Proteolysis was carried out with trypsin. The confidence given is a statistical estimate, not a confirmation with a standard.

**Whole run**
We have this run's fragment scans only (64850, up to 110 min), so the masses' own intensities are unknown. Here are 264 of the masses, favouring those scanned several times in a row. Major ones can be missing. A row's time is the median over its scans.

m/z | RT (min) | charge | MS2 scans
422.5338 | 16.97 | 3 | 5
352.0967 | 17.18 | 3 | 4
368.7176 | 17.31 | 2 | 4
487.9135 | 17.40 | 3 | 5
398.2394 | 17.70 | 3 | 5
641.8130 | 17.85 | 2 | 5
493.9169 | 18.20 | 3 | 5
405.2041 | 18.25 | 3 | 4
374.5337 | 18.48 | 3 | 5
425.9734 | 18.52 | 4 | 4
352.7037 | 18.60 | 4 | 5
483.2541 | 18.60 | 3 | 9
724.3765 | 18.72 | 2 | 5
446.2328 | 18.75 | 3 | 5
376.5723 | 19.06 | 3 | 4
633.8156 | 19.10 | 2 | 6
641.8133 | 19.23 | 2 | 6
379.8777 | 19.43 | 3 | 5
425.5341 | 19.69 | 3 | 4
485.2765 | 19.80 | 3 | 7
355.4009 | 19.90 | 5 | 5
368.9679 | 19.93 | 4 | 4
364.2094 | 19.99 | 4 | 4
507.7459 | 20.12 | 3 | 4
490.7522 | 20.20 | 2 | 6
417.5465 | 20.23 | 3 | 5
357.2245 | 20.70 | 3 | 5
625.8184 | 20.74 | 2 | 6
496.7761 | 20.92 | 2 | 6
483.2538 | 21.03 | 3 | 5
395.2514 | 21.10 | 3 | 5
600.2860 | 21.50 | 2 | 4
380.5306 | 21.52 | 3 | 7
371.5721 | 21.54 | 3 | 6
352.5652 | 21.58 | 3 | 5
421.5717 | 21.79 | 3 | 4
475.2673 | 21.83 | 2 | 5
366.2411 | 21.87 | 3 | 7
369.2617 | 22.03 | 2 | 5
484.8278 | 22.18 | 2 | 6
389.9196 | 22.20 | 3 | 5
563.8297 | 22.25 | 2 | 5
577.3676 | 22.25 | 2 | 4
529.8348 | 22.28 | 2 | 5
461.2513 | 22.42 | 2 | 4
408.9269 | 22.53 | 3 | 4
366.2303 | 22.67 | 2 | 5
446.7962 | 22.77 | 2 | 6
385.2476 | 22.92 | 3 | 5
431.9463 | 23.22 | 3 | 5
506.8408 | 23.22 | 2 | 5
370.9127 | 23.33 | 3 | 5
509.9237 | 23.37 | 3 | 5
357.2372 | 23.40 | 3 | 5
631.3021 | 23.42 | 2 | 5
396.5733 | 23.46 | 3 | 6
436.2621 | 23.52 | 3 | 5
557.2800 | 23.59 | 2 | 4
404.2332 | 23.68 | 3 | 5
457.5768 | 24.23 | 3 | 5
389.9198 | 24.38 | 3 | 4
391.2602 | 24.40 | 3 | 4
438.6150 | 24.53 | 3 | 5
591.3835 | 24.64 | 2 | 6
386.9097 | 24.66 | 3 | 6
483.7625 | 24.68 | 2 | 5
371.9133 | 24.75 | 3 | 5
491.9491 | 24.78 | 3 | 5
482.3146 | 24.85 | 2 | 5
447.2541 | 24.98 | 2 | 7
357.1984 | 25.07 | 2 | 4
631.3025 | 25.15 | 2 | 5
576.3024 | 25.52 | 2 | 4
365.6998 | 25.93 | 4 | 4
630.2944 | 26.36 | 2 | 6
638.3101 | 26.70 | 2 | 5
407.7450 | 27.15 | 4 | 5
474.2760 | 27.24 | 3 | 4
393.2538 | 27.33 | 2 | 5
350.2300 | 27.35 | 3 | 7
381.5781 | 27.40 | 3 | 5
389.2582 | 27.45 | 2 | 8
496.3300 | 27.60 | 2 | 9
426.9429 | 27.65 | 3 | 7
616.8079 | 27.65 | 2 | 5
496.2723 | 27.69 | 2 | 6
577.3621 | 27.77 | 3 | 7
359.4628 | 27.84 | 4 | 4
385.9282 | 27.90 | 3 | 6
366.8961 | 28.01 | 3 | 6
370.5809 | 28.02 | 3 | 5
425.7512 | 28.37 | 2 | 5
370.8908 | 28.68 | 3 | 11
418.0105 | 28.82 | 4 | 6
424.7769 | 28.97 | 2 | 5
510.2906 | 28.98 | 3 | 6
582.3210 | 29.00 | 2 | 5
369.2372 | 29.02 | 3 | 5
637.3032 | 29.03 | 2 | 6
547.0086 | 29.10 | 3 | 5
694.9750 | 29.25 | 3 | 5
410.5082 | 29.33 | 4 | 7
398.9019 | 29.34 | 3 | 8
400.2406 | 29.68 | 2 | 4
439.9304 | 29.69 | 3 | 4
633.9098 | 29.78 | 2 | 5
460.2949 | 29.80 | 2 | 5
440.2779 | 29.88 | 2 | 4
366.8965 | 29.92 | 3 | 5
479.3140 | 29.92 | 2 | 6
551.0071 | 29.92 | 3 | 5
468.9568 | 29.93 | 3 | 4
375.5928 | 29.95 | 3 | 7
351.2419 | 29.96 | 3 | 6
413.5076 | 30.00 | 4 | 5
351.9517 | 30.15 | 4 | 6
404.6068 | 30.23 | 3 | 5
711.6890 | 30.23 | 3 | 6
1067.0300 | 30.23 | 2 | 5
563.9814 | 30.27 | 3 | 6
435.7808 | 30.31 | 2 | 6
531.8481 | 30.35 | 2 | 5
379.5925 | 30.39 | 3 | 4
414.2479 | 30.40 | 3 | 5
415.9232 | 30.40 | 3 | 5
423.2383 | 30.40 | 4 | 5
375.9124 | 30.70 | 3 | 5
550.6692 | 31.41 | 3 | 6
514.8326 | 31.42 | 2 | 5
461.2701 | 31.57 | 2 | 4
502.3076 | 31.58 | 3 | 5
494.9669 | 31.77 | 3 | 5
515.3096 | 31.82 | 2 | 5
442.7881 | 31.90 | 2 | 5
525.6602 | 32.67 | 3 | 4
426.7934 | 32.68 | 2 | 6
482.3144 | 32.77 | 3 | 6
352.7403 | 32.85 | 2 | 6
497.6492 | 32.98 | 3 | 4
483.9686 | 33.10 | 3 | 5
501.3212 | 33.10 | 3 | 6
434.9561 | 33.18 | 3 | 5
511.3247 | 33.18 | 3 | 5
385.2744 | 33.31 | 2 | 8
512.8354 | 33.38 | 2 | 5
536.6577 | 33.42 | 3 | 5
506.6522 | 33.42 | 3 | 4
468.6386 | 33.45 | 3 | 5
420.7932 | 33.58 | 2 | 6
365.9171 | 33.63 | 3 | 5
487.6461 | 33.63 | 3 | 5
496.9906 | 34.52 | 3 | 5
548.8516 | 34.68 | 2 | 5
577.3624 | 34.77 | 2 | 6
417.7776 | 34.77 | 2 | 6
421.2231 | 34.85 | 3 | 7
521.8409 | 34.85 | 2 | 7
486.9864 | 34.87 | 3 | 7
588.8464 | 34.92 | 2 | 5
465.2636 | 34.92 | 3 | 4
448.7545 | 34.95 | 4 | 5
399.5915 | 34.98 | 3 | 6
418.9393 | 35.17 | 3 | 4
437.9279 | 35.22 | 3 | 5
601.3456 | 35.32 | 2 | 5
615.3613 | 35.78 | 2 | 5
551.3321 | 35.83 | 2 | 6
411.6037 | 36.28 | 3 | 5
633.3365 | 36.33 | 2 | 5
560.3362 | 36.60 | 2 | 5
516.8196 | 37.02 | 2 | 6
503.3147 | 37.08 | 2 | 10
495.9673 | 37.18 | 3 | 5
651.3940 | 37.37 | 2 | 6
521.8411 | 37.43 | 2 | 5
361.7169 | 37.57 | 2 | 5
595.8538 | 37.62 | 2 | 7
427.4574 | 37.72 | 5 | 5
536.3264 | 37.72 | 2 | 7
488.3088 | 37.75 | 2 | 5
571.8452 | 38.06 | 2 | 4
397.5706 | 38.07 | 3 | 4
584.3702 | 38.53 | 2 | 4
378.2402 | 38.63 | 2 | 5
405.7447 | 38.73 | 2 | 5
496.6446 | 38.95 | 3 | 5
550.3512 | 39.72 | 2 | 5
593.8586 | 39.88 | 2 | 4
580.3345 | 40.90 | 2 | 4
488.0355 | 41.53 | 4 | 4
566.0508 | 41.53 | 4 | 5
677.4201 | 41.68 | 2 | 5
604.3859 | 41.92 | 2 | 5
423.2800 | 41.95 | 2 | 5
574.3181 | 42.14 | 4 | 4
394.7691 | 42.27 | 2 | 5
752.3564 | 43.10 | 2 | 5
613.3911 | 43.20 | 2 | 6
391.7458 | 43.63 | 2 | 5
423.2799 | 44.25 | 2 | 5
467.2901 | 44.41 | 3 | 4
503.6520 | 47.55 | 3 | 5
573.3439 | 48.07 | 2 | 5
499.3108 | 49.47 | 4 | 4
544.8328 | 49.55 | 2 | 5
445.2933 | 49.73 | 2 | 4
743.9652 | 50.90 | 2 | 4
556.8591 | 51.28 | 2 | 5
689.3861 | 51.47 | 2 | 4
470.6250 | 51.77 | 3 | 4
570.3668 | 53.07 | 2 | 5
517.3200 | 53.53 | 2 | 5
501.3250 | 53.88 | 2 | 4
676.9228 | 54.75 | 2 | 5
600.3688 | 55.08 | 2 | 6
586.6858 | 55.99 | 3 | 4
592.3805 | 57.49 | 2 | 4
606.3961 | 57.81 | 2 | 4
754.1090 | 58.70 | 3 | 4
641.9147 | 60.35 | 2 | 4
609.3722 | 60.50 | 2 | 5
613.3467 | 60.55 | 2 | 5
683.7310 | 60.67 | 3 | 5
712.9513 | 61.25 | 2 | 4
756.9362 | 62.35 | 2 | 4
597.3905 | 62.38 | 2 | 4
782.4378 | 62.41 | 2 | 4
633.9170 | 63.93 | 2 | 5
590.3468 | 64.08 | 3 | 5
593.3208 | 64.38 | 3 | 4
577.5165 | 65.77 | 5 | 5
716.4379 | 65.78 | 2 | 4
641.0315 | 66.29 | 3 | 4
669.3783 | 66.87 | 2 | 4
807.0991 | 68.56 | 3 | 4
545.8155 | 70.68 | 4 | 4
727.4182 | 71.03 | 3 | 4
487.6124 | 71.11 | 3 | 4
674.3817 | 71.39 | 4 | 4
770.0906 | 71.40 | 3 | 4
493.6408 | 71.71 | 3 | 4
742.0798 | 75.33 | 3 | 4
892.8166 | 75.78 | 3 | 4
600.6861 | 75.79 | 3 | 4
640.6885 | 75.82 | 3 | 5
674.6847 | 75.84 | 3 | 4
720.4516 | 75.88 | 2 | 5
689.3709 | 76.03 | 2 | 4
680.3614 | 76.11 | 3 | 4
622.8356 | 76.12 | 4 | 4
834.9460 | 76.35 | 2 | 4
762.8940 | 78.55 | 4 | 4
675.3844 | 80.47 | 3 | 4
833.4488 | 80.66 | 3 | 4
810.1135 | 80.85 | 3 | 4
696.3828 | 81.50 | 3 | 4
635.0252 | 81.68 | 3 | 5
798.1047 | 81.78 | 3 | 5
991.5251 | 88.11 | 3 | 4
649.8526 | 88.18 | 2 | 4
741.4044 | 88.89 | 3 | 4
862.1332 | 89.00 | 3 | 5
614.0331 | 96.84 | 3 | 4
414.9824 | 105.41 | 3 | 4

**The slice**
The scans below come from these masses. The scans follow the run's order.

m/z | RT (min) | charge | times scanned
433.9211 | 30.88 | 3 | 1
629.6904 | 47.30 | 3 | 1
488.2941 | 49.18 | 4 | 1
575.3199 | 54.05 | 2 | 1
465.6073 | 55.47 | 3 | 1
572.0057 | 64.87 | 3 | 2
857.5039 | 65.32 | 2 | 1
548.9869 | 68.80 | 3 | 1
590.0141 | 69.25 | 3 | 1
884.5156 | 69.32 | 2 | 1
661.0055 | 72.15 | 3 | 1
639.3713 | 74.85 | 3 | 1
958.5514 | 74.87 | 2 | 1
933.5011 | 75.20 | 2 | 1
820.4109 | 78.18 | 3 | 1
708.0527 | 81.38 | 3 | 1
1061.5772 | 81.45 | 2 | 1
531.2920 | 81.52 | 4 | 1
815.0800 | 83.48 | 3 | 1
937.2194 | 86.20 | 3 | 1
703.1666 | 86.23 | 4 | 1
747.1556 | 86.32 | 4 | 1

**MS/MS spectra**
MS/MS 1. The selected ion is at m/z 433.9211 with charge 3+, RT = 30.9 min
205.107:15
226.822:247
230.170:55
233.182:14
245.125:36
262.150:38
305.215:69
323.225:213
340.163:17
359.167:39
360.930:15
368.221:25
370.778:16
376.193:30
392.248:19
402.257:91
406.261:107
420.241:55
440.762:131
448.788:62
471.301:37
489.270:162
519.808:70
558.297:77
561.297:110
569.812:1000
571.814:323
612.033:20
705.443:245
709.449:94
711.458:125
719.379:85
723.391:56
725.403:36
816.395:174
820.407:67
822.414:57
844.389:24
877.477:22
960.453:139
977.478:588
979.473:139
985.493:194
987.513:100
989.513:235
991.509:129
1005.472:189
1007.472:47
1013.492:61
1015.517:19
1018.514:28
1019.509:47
Annotation: no assignments
Possible peptides: unknown

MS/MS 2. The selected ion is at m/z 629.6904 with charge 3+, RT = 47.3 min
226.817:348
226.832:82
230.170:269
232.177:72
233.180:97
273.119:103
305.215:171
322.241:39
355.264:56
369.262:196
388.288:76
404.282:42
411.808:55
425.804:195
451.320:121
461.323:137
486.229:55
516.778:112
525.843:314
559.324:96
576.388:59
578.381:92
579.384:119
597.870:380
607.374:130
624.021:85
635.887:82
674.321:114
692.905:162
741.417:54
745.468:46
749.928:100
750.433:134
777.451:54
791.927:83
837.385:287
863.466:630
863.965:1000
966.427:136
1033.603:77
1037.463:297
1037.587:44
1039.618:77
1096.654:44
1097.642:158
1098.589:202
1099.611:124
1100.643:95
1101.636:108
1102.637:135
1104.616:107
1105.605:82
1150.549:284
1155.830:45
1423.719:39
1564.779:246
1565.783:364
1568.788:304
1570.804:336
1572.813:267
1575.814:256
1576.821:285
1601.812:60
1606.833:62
Annotation: 674.321 y6, 837.385 y7, 966.427 y8, 1037.463 y9, 1150.549 y10, 369.262 b1(2+), 425.804 b2(2+), 461.323 b3(2+), 525.843 b4(2+), 607.374 b5(2+), 635.887 b6(2+), 692.905 b7(2+), 749.928 b8(2+), 273.119 y2-17, 486.229 y4-17, 741.417 b8-17(2+), 624.021 parent-17(3+), 305.215 tag ion, 750.433 b8(2+)+i
Possible peptides: {"(+304.21)-K(+304.21)LAEYGNNVDR": "99%"}

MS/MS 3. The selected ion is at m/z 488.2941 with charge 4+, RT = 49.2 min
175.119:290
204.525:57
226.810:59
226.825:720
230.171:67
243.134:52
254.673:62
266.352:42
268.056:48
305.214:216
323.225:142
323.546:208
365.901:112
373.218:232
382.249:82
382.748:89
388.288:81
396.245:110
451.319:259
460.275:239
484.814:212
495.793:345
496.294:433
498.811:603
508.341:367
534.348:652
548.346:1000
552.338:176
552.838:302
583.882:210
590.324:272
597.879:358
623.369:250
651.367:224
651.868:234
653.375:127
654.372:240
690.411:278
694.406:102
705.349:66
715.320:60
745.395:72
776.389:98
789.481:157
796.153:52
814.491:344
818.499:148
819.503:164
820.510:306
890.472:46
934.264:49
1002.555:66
Annotation: 451.319 y1, 508.341 y2, 254.673 y2(2+), 623.369 y3, 495.793 y6(2+), 653.375 y9(2+), 373.218 y11(4+), 323.225 b3(2+), 305.214 tag ion
Possible peptides: {"(+304.21)-RLAPAFPRNDGK(+304.21)": "45%"}

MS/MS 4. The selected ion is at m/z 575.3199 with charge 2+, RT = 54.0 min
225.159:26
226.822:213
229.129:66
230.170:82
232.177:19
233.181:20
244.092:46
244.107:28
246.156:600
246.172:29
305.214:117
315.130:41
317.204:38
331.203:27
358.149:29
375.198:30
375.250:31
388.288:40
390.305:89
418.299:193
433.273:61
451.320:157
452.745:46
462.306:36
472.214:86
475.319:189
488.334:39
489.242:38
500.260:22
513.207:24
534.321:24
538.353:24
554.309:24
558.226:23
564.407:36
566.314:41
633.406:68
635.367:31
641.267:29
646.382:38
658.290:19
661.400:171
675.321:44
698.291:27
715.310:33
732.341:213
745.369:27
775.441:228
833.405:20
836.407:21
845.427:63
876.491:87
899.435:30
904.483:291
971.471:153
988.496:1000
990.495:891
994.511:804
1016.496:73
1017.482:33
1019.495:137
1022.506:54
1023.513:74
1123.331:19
Annotation: 246.156 y2, 375.198 y3, 489.242 y4, 675.321 y5, 732.341 y6, 418.299 b1, 475.319 b2, 661.400 b3, 775.441 b4, 904.483 b5, 229.129 y2-17, 472.214 y4-17, 658.290 y5-17, 715.310 y6-17, 390.305 a1, 633.406 a3, 876.491 a5, 566.314 parent-18(2+), 315.130 internal-NEA, 358.149 internal-GWN, 305.214 tag ion
Possible peptides: {"(+304.21)-LGWNEAR": "99%"}

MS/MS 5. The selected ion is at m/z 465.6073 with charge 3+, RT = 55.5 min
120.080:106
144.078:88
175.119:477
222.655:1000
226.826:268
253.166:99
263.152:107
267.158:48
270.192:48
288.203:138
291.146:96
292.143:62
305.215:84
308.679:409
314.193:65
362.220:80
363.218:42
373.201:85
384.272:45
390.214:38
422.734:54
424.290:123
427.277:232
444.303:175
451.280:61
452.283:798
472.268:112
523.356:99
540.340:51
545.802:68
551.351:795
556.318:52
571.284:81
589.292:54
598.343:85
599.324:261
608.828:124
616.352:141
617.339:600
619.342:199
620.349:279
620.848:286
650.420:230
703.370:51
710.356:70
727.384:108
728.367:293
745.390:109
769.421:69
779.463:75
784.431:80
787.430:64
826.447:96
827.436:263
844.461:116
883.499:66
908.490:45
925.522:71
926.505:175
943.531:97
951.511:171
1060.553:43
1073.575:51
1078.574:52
Annotation: 175.119 y1, 444.303 y3, 222.655 y3(2+), 616.352 y5, 308.679 y5(2+), 745.390 y6, 373.201 y6(2+), 844.461 y7, 422.734 y7(2+), 943.531 y8, 472.268 y8(2+), 452.283 b1, 551.351 b2, 650.420 b3, 779.463 b4, 951.511 b6, 314.193 y2-17, 427.277 y3-17, 598.343 y5-18, 599.324 y5-17, 727.384 y6-18, 728.367 y6-17, 826.447 y7-18, 827.436 y7-17, 925.522 y8-18, 926.505 y8-17, 424.290 a1, 523.356 a2, 270.192 internal-LR, 120.080 immonium F, 305.215 tag ion
Possible peptides: {"(+304.21)-FVVEGDLRR": "99%"}

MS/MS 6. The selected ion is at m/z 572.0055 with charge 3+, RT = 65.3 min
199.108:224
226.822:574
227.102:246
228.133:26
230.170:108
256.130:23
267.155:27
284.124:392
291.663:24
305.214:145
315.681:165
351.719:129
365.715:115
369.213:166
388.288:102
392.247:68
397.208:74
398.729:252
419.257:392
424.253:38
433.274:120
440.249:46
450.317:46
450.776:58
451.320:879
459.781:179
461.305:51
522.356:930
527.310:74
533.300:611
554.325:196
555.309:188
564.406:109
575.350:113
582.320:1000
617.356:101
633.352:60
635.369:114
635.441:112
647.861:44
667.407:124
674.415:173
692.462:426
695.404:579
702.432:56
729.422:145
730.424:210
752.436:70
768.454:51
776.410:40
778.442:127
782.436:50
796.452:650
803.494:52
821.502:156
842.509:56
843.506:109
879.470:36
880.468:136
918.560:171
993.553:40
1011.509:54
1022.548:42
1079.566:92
Annotation: 451.320 y1, 522.356 y2, 635.441 y3, 692.462 y4, 821.502 y5, 918.560 y6, 459.781 y6(2+), 419.257 b1, 582.320 b2, 695.404 b3, 796.452 b4, 1022.548 b6, 1079.566 b7, 803.494 y5-18, 450.776 y6-18(2+), 778.442 b4-18, 554.325 a2, 667.407 a3, 768.454 a4, 199.108 internal-TP, 227.102 internal-PE, 284.124 internal-PEG, 397.208 internal-PEGL, 305.214 tag ion
Possible peptides: {"(+304.21)-NYITPEGLAK(+304.21)": "99%"}

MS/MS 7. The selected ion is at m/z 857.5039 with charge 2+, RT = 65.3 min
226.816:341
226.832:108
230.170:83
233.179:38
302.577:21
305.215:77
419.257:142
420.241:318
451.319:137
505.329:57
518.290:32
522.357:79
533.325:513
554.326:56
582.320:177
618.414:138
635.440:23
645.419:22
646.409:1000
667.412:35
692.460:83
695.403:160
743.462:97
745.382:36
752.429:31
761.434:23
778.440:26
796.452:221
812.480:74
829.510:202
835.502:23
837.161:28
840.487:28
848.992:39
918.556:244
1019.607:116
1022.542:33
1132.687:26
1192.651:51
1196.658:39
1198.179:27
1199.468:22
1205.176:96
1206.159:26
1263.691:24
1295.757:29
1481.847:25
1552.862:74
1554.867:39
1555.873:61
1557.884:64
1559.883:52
The same neutral mass as scan 6, at another charge and at about the same time. Shared peaks include that scan's b3, b4, b6, y1, y2, y3, y4 and y6.
Annotation: 451.319 y1, 522.357 y2, 635.440 y3, 692.460 y4, 918.556 y6, 1019.607 y7, 1132.687 y8, 1295.757 y9, 419.257 b1, 582.320 b2, 695.403 b3, 796.452 b4, 1022.542 b6, 1192.651 b8, 1263.691 b9, 505.329 y2-17, 618.414 y3-17, 778.440 b4-18, 554.326 a2, 667.412 a3, 848.992 parent-17(2+), 305.215 tag ion
Possible peptides: {"(+304.21)-NYITPEGLAK(+304.21)": "99%"}

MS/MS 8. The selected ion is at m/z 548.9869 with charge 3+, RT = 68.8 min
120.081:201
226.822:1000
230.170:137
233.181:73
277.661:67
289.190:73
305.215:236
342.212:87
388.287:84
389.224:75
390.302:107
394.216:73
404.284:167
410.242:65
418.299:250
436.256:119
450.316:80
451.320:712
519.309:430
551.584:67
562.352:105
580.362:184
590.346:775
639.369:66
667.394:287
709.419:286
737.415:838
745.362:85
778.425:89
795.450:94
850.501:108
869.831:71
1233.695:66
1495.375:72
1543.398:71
Annotation: 451.320 y1, 580.362 y2, 667.394 y3, 795.450 y4, 404.284 b1, 519.309 b2, 590.346 b3, 737.415 b4, 850.501 b5, 778.425 y4-17, 389.224 y4-18(2+), 562.352 a3, 709.419 a4, 120.081 immonium F, 305.215 tag ion
Possible peptides: {"(+304.21)-VDAFIQSEK(+304.21)": "99%"}

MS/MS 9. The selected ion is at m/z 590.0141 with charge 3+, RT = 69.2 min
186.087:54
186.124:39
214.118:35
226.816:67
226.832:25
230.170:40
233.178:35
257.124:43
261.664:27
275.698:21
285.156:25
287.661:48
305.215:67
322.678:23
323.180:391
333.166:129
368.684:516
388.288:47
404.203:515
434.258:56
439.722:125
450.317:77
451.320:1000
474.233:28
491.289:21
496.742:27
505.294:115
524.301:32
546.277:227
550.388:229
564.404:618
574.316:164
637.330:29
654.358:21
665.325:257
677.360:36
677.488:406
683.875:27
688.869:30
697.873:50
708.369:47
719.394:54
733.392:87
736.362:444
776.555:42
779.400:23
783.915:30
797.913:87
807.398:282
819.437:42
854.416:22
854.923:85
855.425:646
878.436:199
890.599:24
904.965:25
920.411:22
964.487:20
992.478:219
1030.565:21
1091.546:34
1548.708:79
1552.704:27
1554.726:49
Annotation: 451.320 y1, 564.404 y2, 677.488 y3, 776.555 y4, 890.599 y5, 434.258 b1, 505.294 b2, 665.325 b3, 736.362 b4, 807.398 b5, 878.436 b6, 992.478 b7, 1091.546 b8, 637.330 a3, 708.369 a4, 779.400 a5, 964.487 a7, 186.087 internal-AN, 186.124 internal-NV-28, 214.118 internal-NV, 257.124 internal-AAN, 285.156 internal-ANV, 305.215 tag ion
Possible peptides: {"(+304.21)-EAC(+57.02)AAANVLLK(+304.21)": "99%"}

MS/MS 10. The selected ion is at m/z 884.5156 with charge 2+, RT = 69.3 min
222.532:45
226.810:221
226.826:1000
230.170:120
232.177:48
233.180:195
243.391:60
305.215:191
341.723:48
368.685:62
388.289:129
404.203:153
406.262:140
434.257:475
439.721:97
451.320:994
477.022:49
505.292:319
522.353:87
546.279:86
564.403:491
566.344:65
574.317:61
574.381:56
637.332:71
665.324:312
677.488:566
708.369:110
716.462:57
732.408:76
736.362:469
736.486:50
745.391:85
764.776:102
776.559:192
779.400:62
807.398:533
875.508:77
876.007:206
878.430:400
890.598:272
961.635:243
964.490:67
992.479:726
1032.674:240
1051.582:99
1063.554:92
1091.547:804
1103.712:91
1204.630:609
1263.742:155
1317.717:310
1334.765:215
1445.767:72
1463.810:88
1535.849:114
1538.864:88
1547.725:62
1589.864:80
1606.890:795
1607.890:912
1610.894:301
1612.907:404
The same neutral mass as scan 9, in a different charge state and at about the same time. Recurring here: scan 9's b6, b7, b8, y1, y2, y3, y4 and y5.
Annotation: 451.320 y1, 564.403 y2, 677.488 y3, 776.559 y4, 890.598 y5, 961.635 y6, 1032.674 y7, 1103.712 y8, 1263.742 y9, 434.257 b1, 505.292 b2, 665.324 b3, 736.362 b4, 807.398 b5, 878.430 b6, 992.479 b7, 1091.547 b8, 1204.630 b9, 1317.717 b10, 406.262 a1, 637.332 a3, 708.369 a4, 779.400 a5, 964.490 a7, 1063.554 a8, 875.508 parent-18(2+), 876.007 parent-17(2+), 305.215 tag ion
Possible peptides: {"(+304.21)-EAC(+57.02)AAANVLLK(+304.21)": "99%"}

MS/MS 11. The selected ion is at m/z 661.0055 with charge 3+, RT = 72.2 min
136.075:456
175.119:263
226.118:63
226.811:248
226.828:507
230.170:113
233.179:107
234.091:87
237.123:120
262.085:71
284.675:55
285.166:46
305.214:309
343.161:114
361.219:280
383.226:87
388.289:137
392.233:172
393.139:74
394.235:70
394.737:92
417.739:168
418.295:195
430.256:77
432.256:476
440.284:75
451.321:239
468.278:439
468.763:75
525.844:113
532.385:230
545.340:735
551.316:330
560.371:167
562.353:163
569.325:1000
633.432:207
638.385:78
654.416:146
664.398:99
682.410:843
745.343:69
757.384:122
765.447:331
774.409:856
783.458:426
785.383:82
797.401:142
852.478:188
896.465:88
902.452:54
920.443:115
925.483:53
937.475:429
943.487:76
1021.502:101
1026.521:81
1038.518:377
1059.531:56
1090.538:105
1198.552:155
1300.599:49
Annotation: 175.119 y1, 361.219 y3, 432.256 y4, 545.340 y5, 774.409 y7, 937.475 y8, 1038.518 y9, 1198.552 y10, 468.278 b1, 569.325 b2, 682.410 b3, 783.458 b4, 943.487 b5, 920.443 y8-17, 1021.502 y9-17, 551.316 b2-18, 664.398 b3-18, 765.447 b4-18, 925.483 b5-18, 1026.521 b6-18, 440.284 a1, 654.416 a3, 234.091 internal-TC(+57.02)-28, 262.085 internal-TC(+57.02), 343.161 internal-NDL, 393.139 internal-YND, 136.075 immonium Y, 305.214 tag ion
Possible peptides: {"(+304.21)-YTLTC(+57.02)TYNDLASVR": "99%"}

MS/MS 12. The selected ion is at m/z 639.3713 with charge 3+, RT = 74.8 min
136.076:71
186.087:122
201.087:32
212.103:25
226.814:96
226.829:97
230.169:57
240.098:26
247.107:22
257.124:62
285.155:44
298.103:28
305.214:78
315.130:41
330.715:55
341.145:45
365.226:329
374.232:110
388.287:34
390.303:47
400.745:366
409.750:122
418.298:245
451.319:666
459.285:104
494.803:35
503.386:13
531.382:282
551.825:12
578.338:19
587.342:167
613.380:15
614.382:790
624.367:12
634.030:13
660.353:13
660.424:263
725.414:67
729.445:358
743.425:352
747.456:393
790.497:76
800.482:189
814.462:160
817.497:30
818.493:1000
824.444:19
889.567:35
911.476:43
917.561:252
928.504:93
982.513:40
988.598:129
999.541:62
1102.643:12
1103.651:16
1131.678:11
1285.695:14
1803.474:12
Annotation: 451.319 y1, 614.382 y2, 743.425 y3, 814.462 y4, 928.504 y5, 999.541 y6, 418.298 b1, 531.382 b2, 660.424 b3, 747.456 b4, 818.493 b5, 917.561 b6, 988.598 b7, 1102.643 b8, 725.414 y3-18, 911.476 y5-17, 982.513 y6-17, 729.445 b4-18, 800.482 b5-18, 1285.695 b10-17, 390.303 a1, 503.386 a2, 790.497 a5, 889.567 a6, 186.087 internal-AN, 201.087 internal-AE, 257.124 internal-ANA, 285.155 internal-VAN, 315.130 internal-NAE, 136.076 immonium Y, 305.214 tag ion
Possible peptides: {"(+304.21)-LIESAVANAEYK(+304.21)": "99%"}

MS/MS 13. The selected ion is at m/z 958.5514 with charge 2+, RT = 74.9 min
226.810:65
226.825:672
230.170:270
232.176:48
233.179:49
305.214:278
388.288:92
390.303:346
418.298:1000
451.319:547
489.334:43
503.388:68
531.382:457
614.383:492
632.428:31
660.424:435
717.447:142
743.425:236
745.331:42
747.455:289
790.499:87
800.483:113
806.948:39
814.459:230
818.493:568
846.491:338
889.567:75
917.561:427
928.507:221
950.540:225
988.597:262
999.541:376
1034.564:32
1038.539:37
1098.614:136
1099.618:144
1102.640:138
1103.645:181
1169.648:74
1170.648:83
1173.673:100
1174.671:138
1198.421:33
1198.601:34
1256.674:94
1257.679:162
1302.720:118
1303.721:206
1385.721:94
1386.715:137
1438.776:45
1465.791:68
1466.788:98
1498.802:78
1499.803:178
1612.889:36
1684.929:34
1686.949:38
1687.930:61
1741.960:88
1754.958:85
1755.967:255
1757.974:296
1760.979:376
The same neutral mass as scan 12, at another charge and at about the same time. Shared peaks include scan 12's b7, b8, y1, y2, y3, y4, y5 and y6.
Annotation: 451.319 y1, 614.383 y2, 743.425 y3, 814.459 y4, 928.507 y5, 999.541 y6, 1098.614 y7, 1169.648 y8, 1256.674 y9, 1385.721 y10, 1498.802 y11, 418.298 b1, 531.382 b2, 660.424 b3, 747.455 b4, 818.493 b5, 917.561 b6, 988.597 b7, 1102.640 b8, 1173.673 b9, 1302.720 b10, 1465.791 b11, 800.483 b5-18, 390.303 a1, 503.388 a2, 632.428 a3, 790.499 a5, 889.567 a6, 305.214 tag ion, 1099.618 y7+i, 1103.645 b8+i, 1170.648 y8+i, 1174.671 b9+i, 1386.715 y10+i, 1466.788 b11+i
Possible peptides: {"(+304.21)-LIESAVANAEYK(+304.21)": "99%"}

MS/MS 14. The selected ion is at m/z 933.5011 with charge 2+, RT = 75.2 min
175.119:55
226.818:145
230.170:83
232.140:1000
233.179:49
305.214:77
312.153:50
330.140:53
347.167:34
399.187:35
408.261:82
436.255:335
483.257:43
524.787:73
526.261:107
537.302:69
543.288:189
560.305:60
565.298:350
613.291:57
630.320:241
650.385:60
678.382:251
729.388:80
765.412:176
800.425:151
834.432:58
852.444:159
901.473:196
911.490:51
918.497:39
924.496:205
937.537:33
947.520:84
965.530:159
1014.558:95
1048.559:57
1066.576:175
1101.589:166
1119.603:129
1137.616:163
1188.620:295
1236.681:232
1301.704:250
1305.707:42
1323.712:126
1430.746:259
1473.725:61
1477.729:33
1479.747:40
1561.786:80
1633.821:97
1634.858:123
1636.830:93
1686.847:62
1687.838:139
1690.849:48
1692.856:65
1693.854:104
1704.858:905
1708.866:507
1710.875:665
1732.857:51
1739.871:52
Annotation: 175.119 y1, 232.140 y2, 347.167 y3, 543.288 y5, 630.320 y6, 729.388 y7, 800.425 y8, 901.473 y9, 1014.558 y10, 1101.589 y11, 1188.620 y12, 1301.704 y13, 1430.746 y14, 436.255 b1, 565.298 b2, 678.382 b3, 765.412 b4, 852.444 b5, 965.530 b6, 1066.576 b7, 1137.616 b8, 1236.681 b9, 1323.712 b10, 1634.858 b13, 330.140 y3-17, 526.261 y5-17, 613.291 y6-17, 834.432 b5-18, 947.520 b6-18, 1048.559 b7-18, 1119.603 b8-18, 1305.707 b10-18, 408.261 a1, 537.302 a2, 650.385 a3, 937.537 a6, 924.496 parent-18(2+), 312.153 internal-PVD, 399.187 internal-SPVD, 305.214 tag ion
Possible peptides: {"(+304.21)-MELSSLTAVSPVDGR": "99%"}

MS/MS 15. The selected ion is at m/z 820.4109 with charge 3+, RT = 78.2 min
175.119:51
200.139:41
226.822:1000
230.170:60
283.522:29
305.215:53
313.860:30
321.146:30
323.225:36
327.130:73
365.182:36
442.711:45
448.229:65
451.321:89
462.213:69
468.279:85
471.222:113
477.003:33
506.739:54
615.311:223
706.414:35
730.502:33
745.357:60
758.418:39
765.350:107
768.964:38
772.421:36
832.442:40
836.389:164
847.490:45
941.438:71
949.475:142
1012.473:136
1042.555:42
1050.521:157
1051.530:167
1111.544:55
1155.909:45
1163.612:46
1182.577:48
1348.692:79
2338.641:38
Annotation: 175.119 y1, 448.229 y3, 765.350 y6, 836.389 y7, 949.475 y8, 1050.521 y9, 1163.612 y10, 1348.692 y12, 468.279 b1, 615.311 b2, 941.438 b6, 1012.473 b7, 1111.544 b8, 1182.577 b9, 327.130 internal-PN(+0.98)GG, 305.215 tag ion, 1051.530 y9+i
Possible peptides: {"(+304.21)-YM(+15.99)PN(+0.98)GGAVANITLATSESWR": "90%"}

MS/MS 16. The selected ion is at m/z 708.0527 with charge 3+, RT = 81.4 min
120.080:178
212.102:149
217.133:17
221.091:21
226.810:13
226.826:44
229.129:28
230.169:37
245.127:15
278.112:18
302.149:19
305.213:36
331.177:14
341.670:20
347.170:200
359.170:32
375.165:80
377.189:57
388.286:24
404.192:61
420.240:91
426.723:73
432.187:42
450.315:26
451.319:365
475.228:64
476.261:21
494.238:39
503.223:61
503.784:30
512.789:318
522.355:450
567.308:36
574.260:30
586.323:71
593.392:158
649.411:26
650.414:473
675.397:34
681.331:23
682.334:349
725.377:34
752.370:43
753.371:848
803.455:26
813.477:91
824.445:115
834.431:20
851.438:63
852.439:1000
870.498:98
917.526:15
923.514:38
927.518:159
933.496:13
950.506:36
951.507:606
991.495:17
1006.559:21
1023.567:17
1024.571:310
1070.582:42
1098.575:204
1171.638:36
Annotation: 451.319 y1, 522.355 y2, 593.392 y3, 650.414 y4, 813.477 y5, 870.498 y6, 927.518 y7, 1024.571 y8, 512.789 y8(2+), 1171.638 y9, 586.323 y9(2+), 420.240 b1, 567.308 b2, 682.334 b3, 753.371 b4, 852.439 b5, 951.507 b6, 1098.575 b7, 834.431 b5-18, 933.496 b6-18, 725.377 a4, 824.445 a5, 923.514 a6, 1070.582 a7, 212.102 internal-PGG, 217.133 internal-FP-28, 221.091 internal-GY, 245.127 internal-FP, 278.112 internal-GGY, 302.149 internal-FPG, 359.170 internal-FPGG, 375.165 internal-PGGY, 432.187 internal-PGGYG, 503.223 internal-PGGYGA, 120.080 immonium F, 305.213 tag ion
Possible peptides: {"(+304.21)-DFDAVVFPGGYGAAK(+304.21)": "99%"}

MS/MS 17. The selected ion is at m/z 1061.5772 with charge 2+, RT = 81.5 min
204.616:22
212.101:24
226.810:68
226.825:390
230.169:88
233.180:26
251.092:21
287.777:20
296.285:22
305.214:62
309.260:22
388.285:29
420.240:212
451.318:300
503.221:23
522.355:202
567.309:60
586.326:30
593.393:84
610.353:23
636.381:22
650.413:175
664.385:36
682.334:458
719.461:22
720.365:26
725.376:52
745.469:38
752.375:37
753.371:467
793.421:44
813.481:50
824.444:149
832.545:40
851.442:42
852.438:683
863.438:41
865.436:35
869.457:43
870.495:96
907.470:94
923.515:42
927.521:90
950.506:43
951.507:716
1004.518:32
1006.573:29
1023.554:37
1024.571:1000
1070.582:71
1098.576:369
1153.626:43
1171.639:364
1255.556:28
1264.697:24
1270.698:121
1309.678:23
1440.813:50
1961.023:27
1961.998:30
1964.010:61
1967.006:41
The same neutral mass as scan 16, at another charge and at about the same time. Recurring here: that scan's y3, y4, y5, y6, y7, y8, y9 and y9(2+).
Annotation: 451.318 y1, 522.355 y2, 593.393 y3, 650.413 y4, 813.481 y5, 870.495 y6, 927.521 y7, 1024.571 y8, 1171.639 y9, 586.326 y9(2+), 1270.698 y10, 1440.813 y12, 420.240 b1, 567.309 b2, 682.334 b3, 753.371 b4, 852.438 b5, 951.507 b6, 1098.576 b7, 1309.678 b10, 725.376 a4, 824.444 a5, 923.515 a6, 1070.582 a7, 212.101 internal-PGG, 503.221 internal-PGGYGA, 305.214 tag ion
Possible peptides: {"(+304.21)-DFDAVVFPGGYGAAK(+304.21)": "99%"}

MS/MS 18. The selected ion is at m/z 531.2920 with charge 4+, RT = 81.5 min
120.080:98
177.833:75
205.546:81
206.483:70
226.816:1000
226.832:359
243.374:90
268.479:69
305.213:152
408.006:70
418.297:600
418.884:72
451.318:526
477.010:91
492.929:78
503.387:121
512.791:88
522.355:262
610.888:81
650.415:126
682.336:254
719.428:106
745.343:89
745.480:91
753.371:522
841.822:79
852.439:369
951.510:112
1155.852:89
Same neutral mass as scan 17, in a different charge state and at about the same time. Recurring here: that scan's b3, b4, b5, b6, y1, y2 and y4.
Annotation: 451.318 y1, 522.355 y2, 650.415 y4, 512.791 y8(2+), 682.336 b3, 753.371 b4, 852.439 b5, 951.510 b6, 120.080 immonium F, 305.213 tag ion
Possible peptides: {"(+304.21)-DFDAVVFPGGYGAAK(+304.21)": "99%"}

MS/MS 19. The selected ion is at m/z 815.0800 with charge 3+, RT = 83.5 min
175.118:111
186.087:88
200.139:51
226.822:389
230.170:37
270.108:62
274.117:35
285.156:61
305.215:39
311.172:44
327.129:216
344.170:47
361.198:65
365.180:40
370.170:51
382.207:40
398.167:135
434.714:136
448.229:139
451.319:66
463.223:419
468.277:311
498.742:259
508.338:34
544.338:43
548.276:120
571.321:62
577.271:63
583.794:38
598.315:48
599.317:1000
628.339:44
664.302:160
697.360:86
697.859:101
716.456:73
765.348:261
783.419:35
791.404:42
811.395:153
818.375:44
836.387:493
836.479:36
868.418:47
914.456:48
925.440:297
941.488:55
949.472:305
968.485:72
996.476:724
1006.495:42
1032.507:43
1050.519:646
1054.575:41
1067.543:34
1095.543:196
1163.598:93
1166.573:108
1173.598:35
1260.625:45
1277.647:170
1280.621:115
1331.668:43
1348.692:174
Compared with scan 15, this peptide measures about 15.99 Da lighter. Recurring here: that scan's y1, y3, y6, y7, y8, y9, y10 and y12. Moved by the same mass: that scan's b2 to 599.317, b6 to 925.440, b7 to 996.476, b8 to 1095.543, b9 to 1166.573.
Annotation: 175.118 y1, 361.198 y2, 448.229 y3, 577.271 y4, 664.302 y5, 765.348 y6, 836.387 y7, 949.472 y8, 1050.519 y9, 1163.598 y10, 1277.647 y11, 1348.692 y12, 468.277 b1, 599.317 b2, 811.395 b4, 868.418 b5, 925.440 b6, 996.476 b7, 1095.543 b8, 1166.573 b9, 1280.621 b10, 344.170 y2-17, 818.375 y7-18, 1032.507 y9-18, 1260.625 y11-17, 571.321 a2, 968.485 a7, 1067.543 a8, 186.087 internal-AN, 270.108 internal-PN(+0.98)G, 274.117 internal-SW, 285.156 internal-VAN, 327.129 internal-PN(+0.98)GG, 398.167 internal-PN(+0.98)GGA, 305.215 tag ion
Possible peptides: {"(+304.21)-YMPN(+0.98)GGAVANITLATSESWR": "95%"}

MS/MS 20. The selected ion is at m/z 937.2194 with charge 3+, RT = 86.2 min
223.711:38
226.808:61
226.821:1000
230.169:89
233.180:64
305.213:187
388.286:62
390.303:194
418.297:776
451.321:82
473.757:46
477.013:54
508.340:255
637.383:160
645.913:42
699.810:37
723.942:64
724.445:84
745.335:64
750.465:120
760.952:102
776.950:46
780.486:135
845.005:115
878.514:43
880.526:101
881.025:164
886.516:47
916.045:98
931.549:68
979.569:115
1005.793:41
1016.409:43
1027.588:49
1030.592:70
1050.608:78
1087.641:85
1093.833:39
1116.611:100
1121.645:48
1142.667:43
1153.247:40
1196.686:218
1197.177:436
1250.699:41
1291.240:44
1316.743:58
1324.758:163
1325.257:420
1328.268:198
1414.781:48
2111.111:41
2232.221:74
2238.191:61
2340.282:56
Annotation: 451.321 y1, 508.340 y2, 637.383 y3, 750.465 y4, 878.514 y5, 979.569 y6, 1050.608 y7, 1121.645 y8, 1250.699 y9, 1196.686 y16(2+), 418.297 b1, 886.516 b5, 723.942 b7(2+), 780.486 b8(2+), 845.005 b9(2+), 880.526 b10(2+), 916.045 b11(2+), 1030.592 b13(2+), 1142.667 b15-18(2+), 390.303 a1, 931.549 parent-17(3+), 305.213 tag ion, 724.445 b7(2+)+i, 881.025 b10(2+)+i, 1197.177 y16(2+)+i
Possible peptides: {"(+304.21)-IPELEK(+304.21)QLEAATQLEGK(+304.21)": "99%"}

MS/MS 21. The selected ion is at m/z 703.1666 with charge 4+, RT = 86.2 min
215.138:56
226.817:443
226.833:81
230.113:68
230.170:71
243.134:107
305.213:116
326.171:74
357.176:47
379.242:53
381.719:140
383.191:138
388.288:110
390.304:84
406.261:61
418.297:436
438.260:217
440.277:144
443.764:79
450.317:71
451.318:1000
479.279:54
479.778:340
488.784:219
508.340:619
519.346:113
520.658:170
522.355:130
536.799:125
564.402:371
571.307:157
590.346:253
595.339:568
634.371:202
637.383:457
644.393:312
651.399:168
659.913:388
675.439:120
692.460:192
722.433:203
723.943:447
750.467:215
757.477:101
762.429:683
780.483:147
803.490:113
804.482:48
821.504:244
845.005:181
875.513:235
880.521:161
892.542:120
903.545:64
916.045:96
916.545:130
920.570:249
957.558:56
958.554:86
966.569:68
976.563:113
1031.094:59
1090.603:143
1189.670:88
Same neutral mass as scan 20, in a different charge state and at about the same time. Recurring here: that scan's b8(2+), b9(2+), b10(2+), b11(2+), y1, y2, y3 and y4.
Annotation: 451.318 y1, 508.340 y2, 637.383 y3, 750.467 y4, 418.297 b1, 644.393 b3, 757.477 b4, 659.913 b6(2+), 723.943 b7(2+), 780.483 b8(2+), 845.005 b9(2+), 880.521 b10(2+), 916.045 b11(2+), 966.569 b12(2+), 651.399 b6-17(2+), 957.558 b12-18(2+), 390.304 a1, 675.439 internal-LEK(+304.21), 803.490 internal-LEK(+304.21)Q, 804.482 internal-ELEK(+304.21), 305.213 tag ion, 916.545 b11(2+)+i
Possible peptides: {"(+304.21)-IPELEK(+304.21)QLEAATQLEGK(+304.21)": "99%"}

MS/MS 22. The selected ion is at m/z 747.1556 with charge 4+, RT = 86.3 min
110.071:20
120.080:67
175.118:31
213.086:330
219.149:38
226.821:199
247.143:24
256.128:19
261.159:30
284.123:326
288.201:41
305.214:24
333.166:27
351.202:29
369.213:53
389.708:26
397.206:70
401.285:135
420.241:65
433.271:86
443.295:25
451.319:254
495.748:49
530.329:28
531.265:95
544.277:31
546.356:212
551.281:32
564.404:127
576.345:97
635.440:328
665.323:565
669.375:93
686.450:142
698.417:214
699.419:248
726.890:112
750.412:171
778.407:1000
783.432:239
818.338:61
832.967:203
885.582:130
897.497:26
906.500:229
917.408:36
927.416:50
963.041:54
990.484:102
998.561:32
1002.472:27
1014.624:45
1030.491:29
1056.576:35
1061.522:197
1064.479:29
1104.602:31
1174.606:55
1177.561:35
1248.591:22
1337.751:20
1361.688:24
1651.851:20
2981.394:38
Annotation: 451.319 y1, 564.404 y2, 635.440 y3, 885.582 y5, 443.295 y5(2+), 1014.624 y6, 576.345 y7(2+), 1337.751 y9, 669.375 y9(2+), 726.890 y10(2+), 783.432 y11(2+), 832.967 y12(2+), 906.500 y13(2+), 963.041 y14(2+), 998.561 y15(2+), 1104.602 y17(2+), 420.241 b1, 551.281 b2, 665.323 b4, 778.407 b5, 990.484 b7, 1061.522 b8, 1174.606 b9, 897.497 y13-18(2+), 750.412 a5, 213.086 internal-PD, 219.149 internal-FV-28, 247.143 internal-FV, 261.159 internal-LF, 284.123 internal-PDA, 397.206 internal-LPDA, 544.277 internal-PDALF, 110.071 immonium H, 120.080 immonium F, 305.214 tag ion
Possible peptides: {"(+304.21)-DMGGLPDALFVIDADHEHIAIK(+304.21)": "99%"}

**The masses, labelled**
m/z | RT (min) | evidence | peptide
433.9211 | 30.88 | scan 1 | unassigned
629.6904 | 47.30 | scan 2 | (+304.21)-K(+304.21)LAEYGNNVDR
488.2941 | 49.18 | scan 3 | (+304.21)-RLAPAFPRNDGK(+304.21) (only a guess)
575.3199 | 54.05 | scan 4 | (+304.21)-LGWNEAR
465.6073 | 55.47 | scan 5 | (+304.21)-FVVEGDLRR
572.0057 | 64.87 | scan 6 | (+304.21)-NYITPEGLAK(+304.21)
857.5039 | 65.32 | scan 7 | (+304.21)-NYITPEGLAK(+304.21)
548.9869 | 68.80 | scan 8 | (+304.21)-VDAFIQSEK(+304.21)
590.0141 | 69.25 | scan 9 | (+304.21)-EAC(+57.02)AAANVLLK(+304.21)
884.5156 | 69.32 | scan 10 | (+304.21)-EAC(+57.02)AAANVLLK(+304.21)
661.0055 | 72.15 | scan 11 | (+304.21)-YTLTC(+57.02)TYNDLASVR
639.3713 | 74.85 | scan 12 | (+304.21)-LIESAVANAEYK(+304.21)
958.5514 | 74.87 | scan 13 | (+304.21)-LIESAVANAEYK(+304.21)
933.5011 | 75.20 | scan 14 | (+304.21)-MELSSLTAVSPVDGR
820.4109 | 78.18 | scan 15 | (+304.21)-YM(+15.99)PN(+0.98)GGAVANITLATSESWR
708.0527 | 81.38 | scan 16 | (+304.21)-DFDAVVFPGGYGAAK(+304.21)
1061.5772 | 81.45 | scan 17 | (+304.21)-DFDAVVFPGGYGAAK(+304.21)
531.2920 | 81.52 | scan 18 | (+304.21)-DFDAVVFPGGYGAAK(+304.21)
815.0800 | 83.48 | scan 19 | (+304.21)-YMPN(+0.98)GGAVANITLATSESWR
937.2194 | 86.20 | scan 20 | (+304.21)-IPELEK(+304.21)QLEAATQLEGK(+304.21)
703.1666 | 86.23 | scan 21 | (+304.21)-IPELEK(+304.21)QLEAATQLEGK(+304.21)
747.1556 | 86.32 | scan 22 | (+304.21)-DMGGLPDALFVIDADHEHIAIK(+304.21)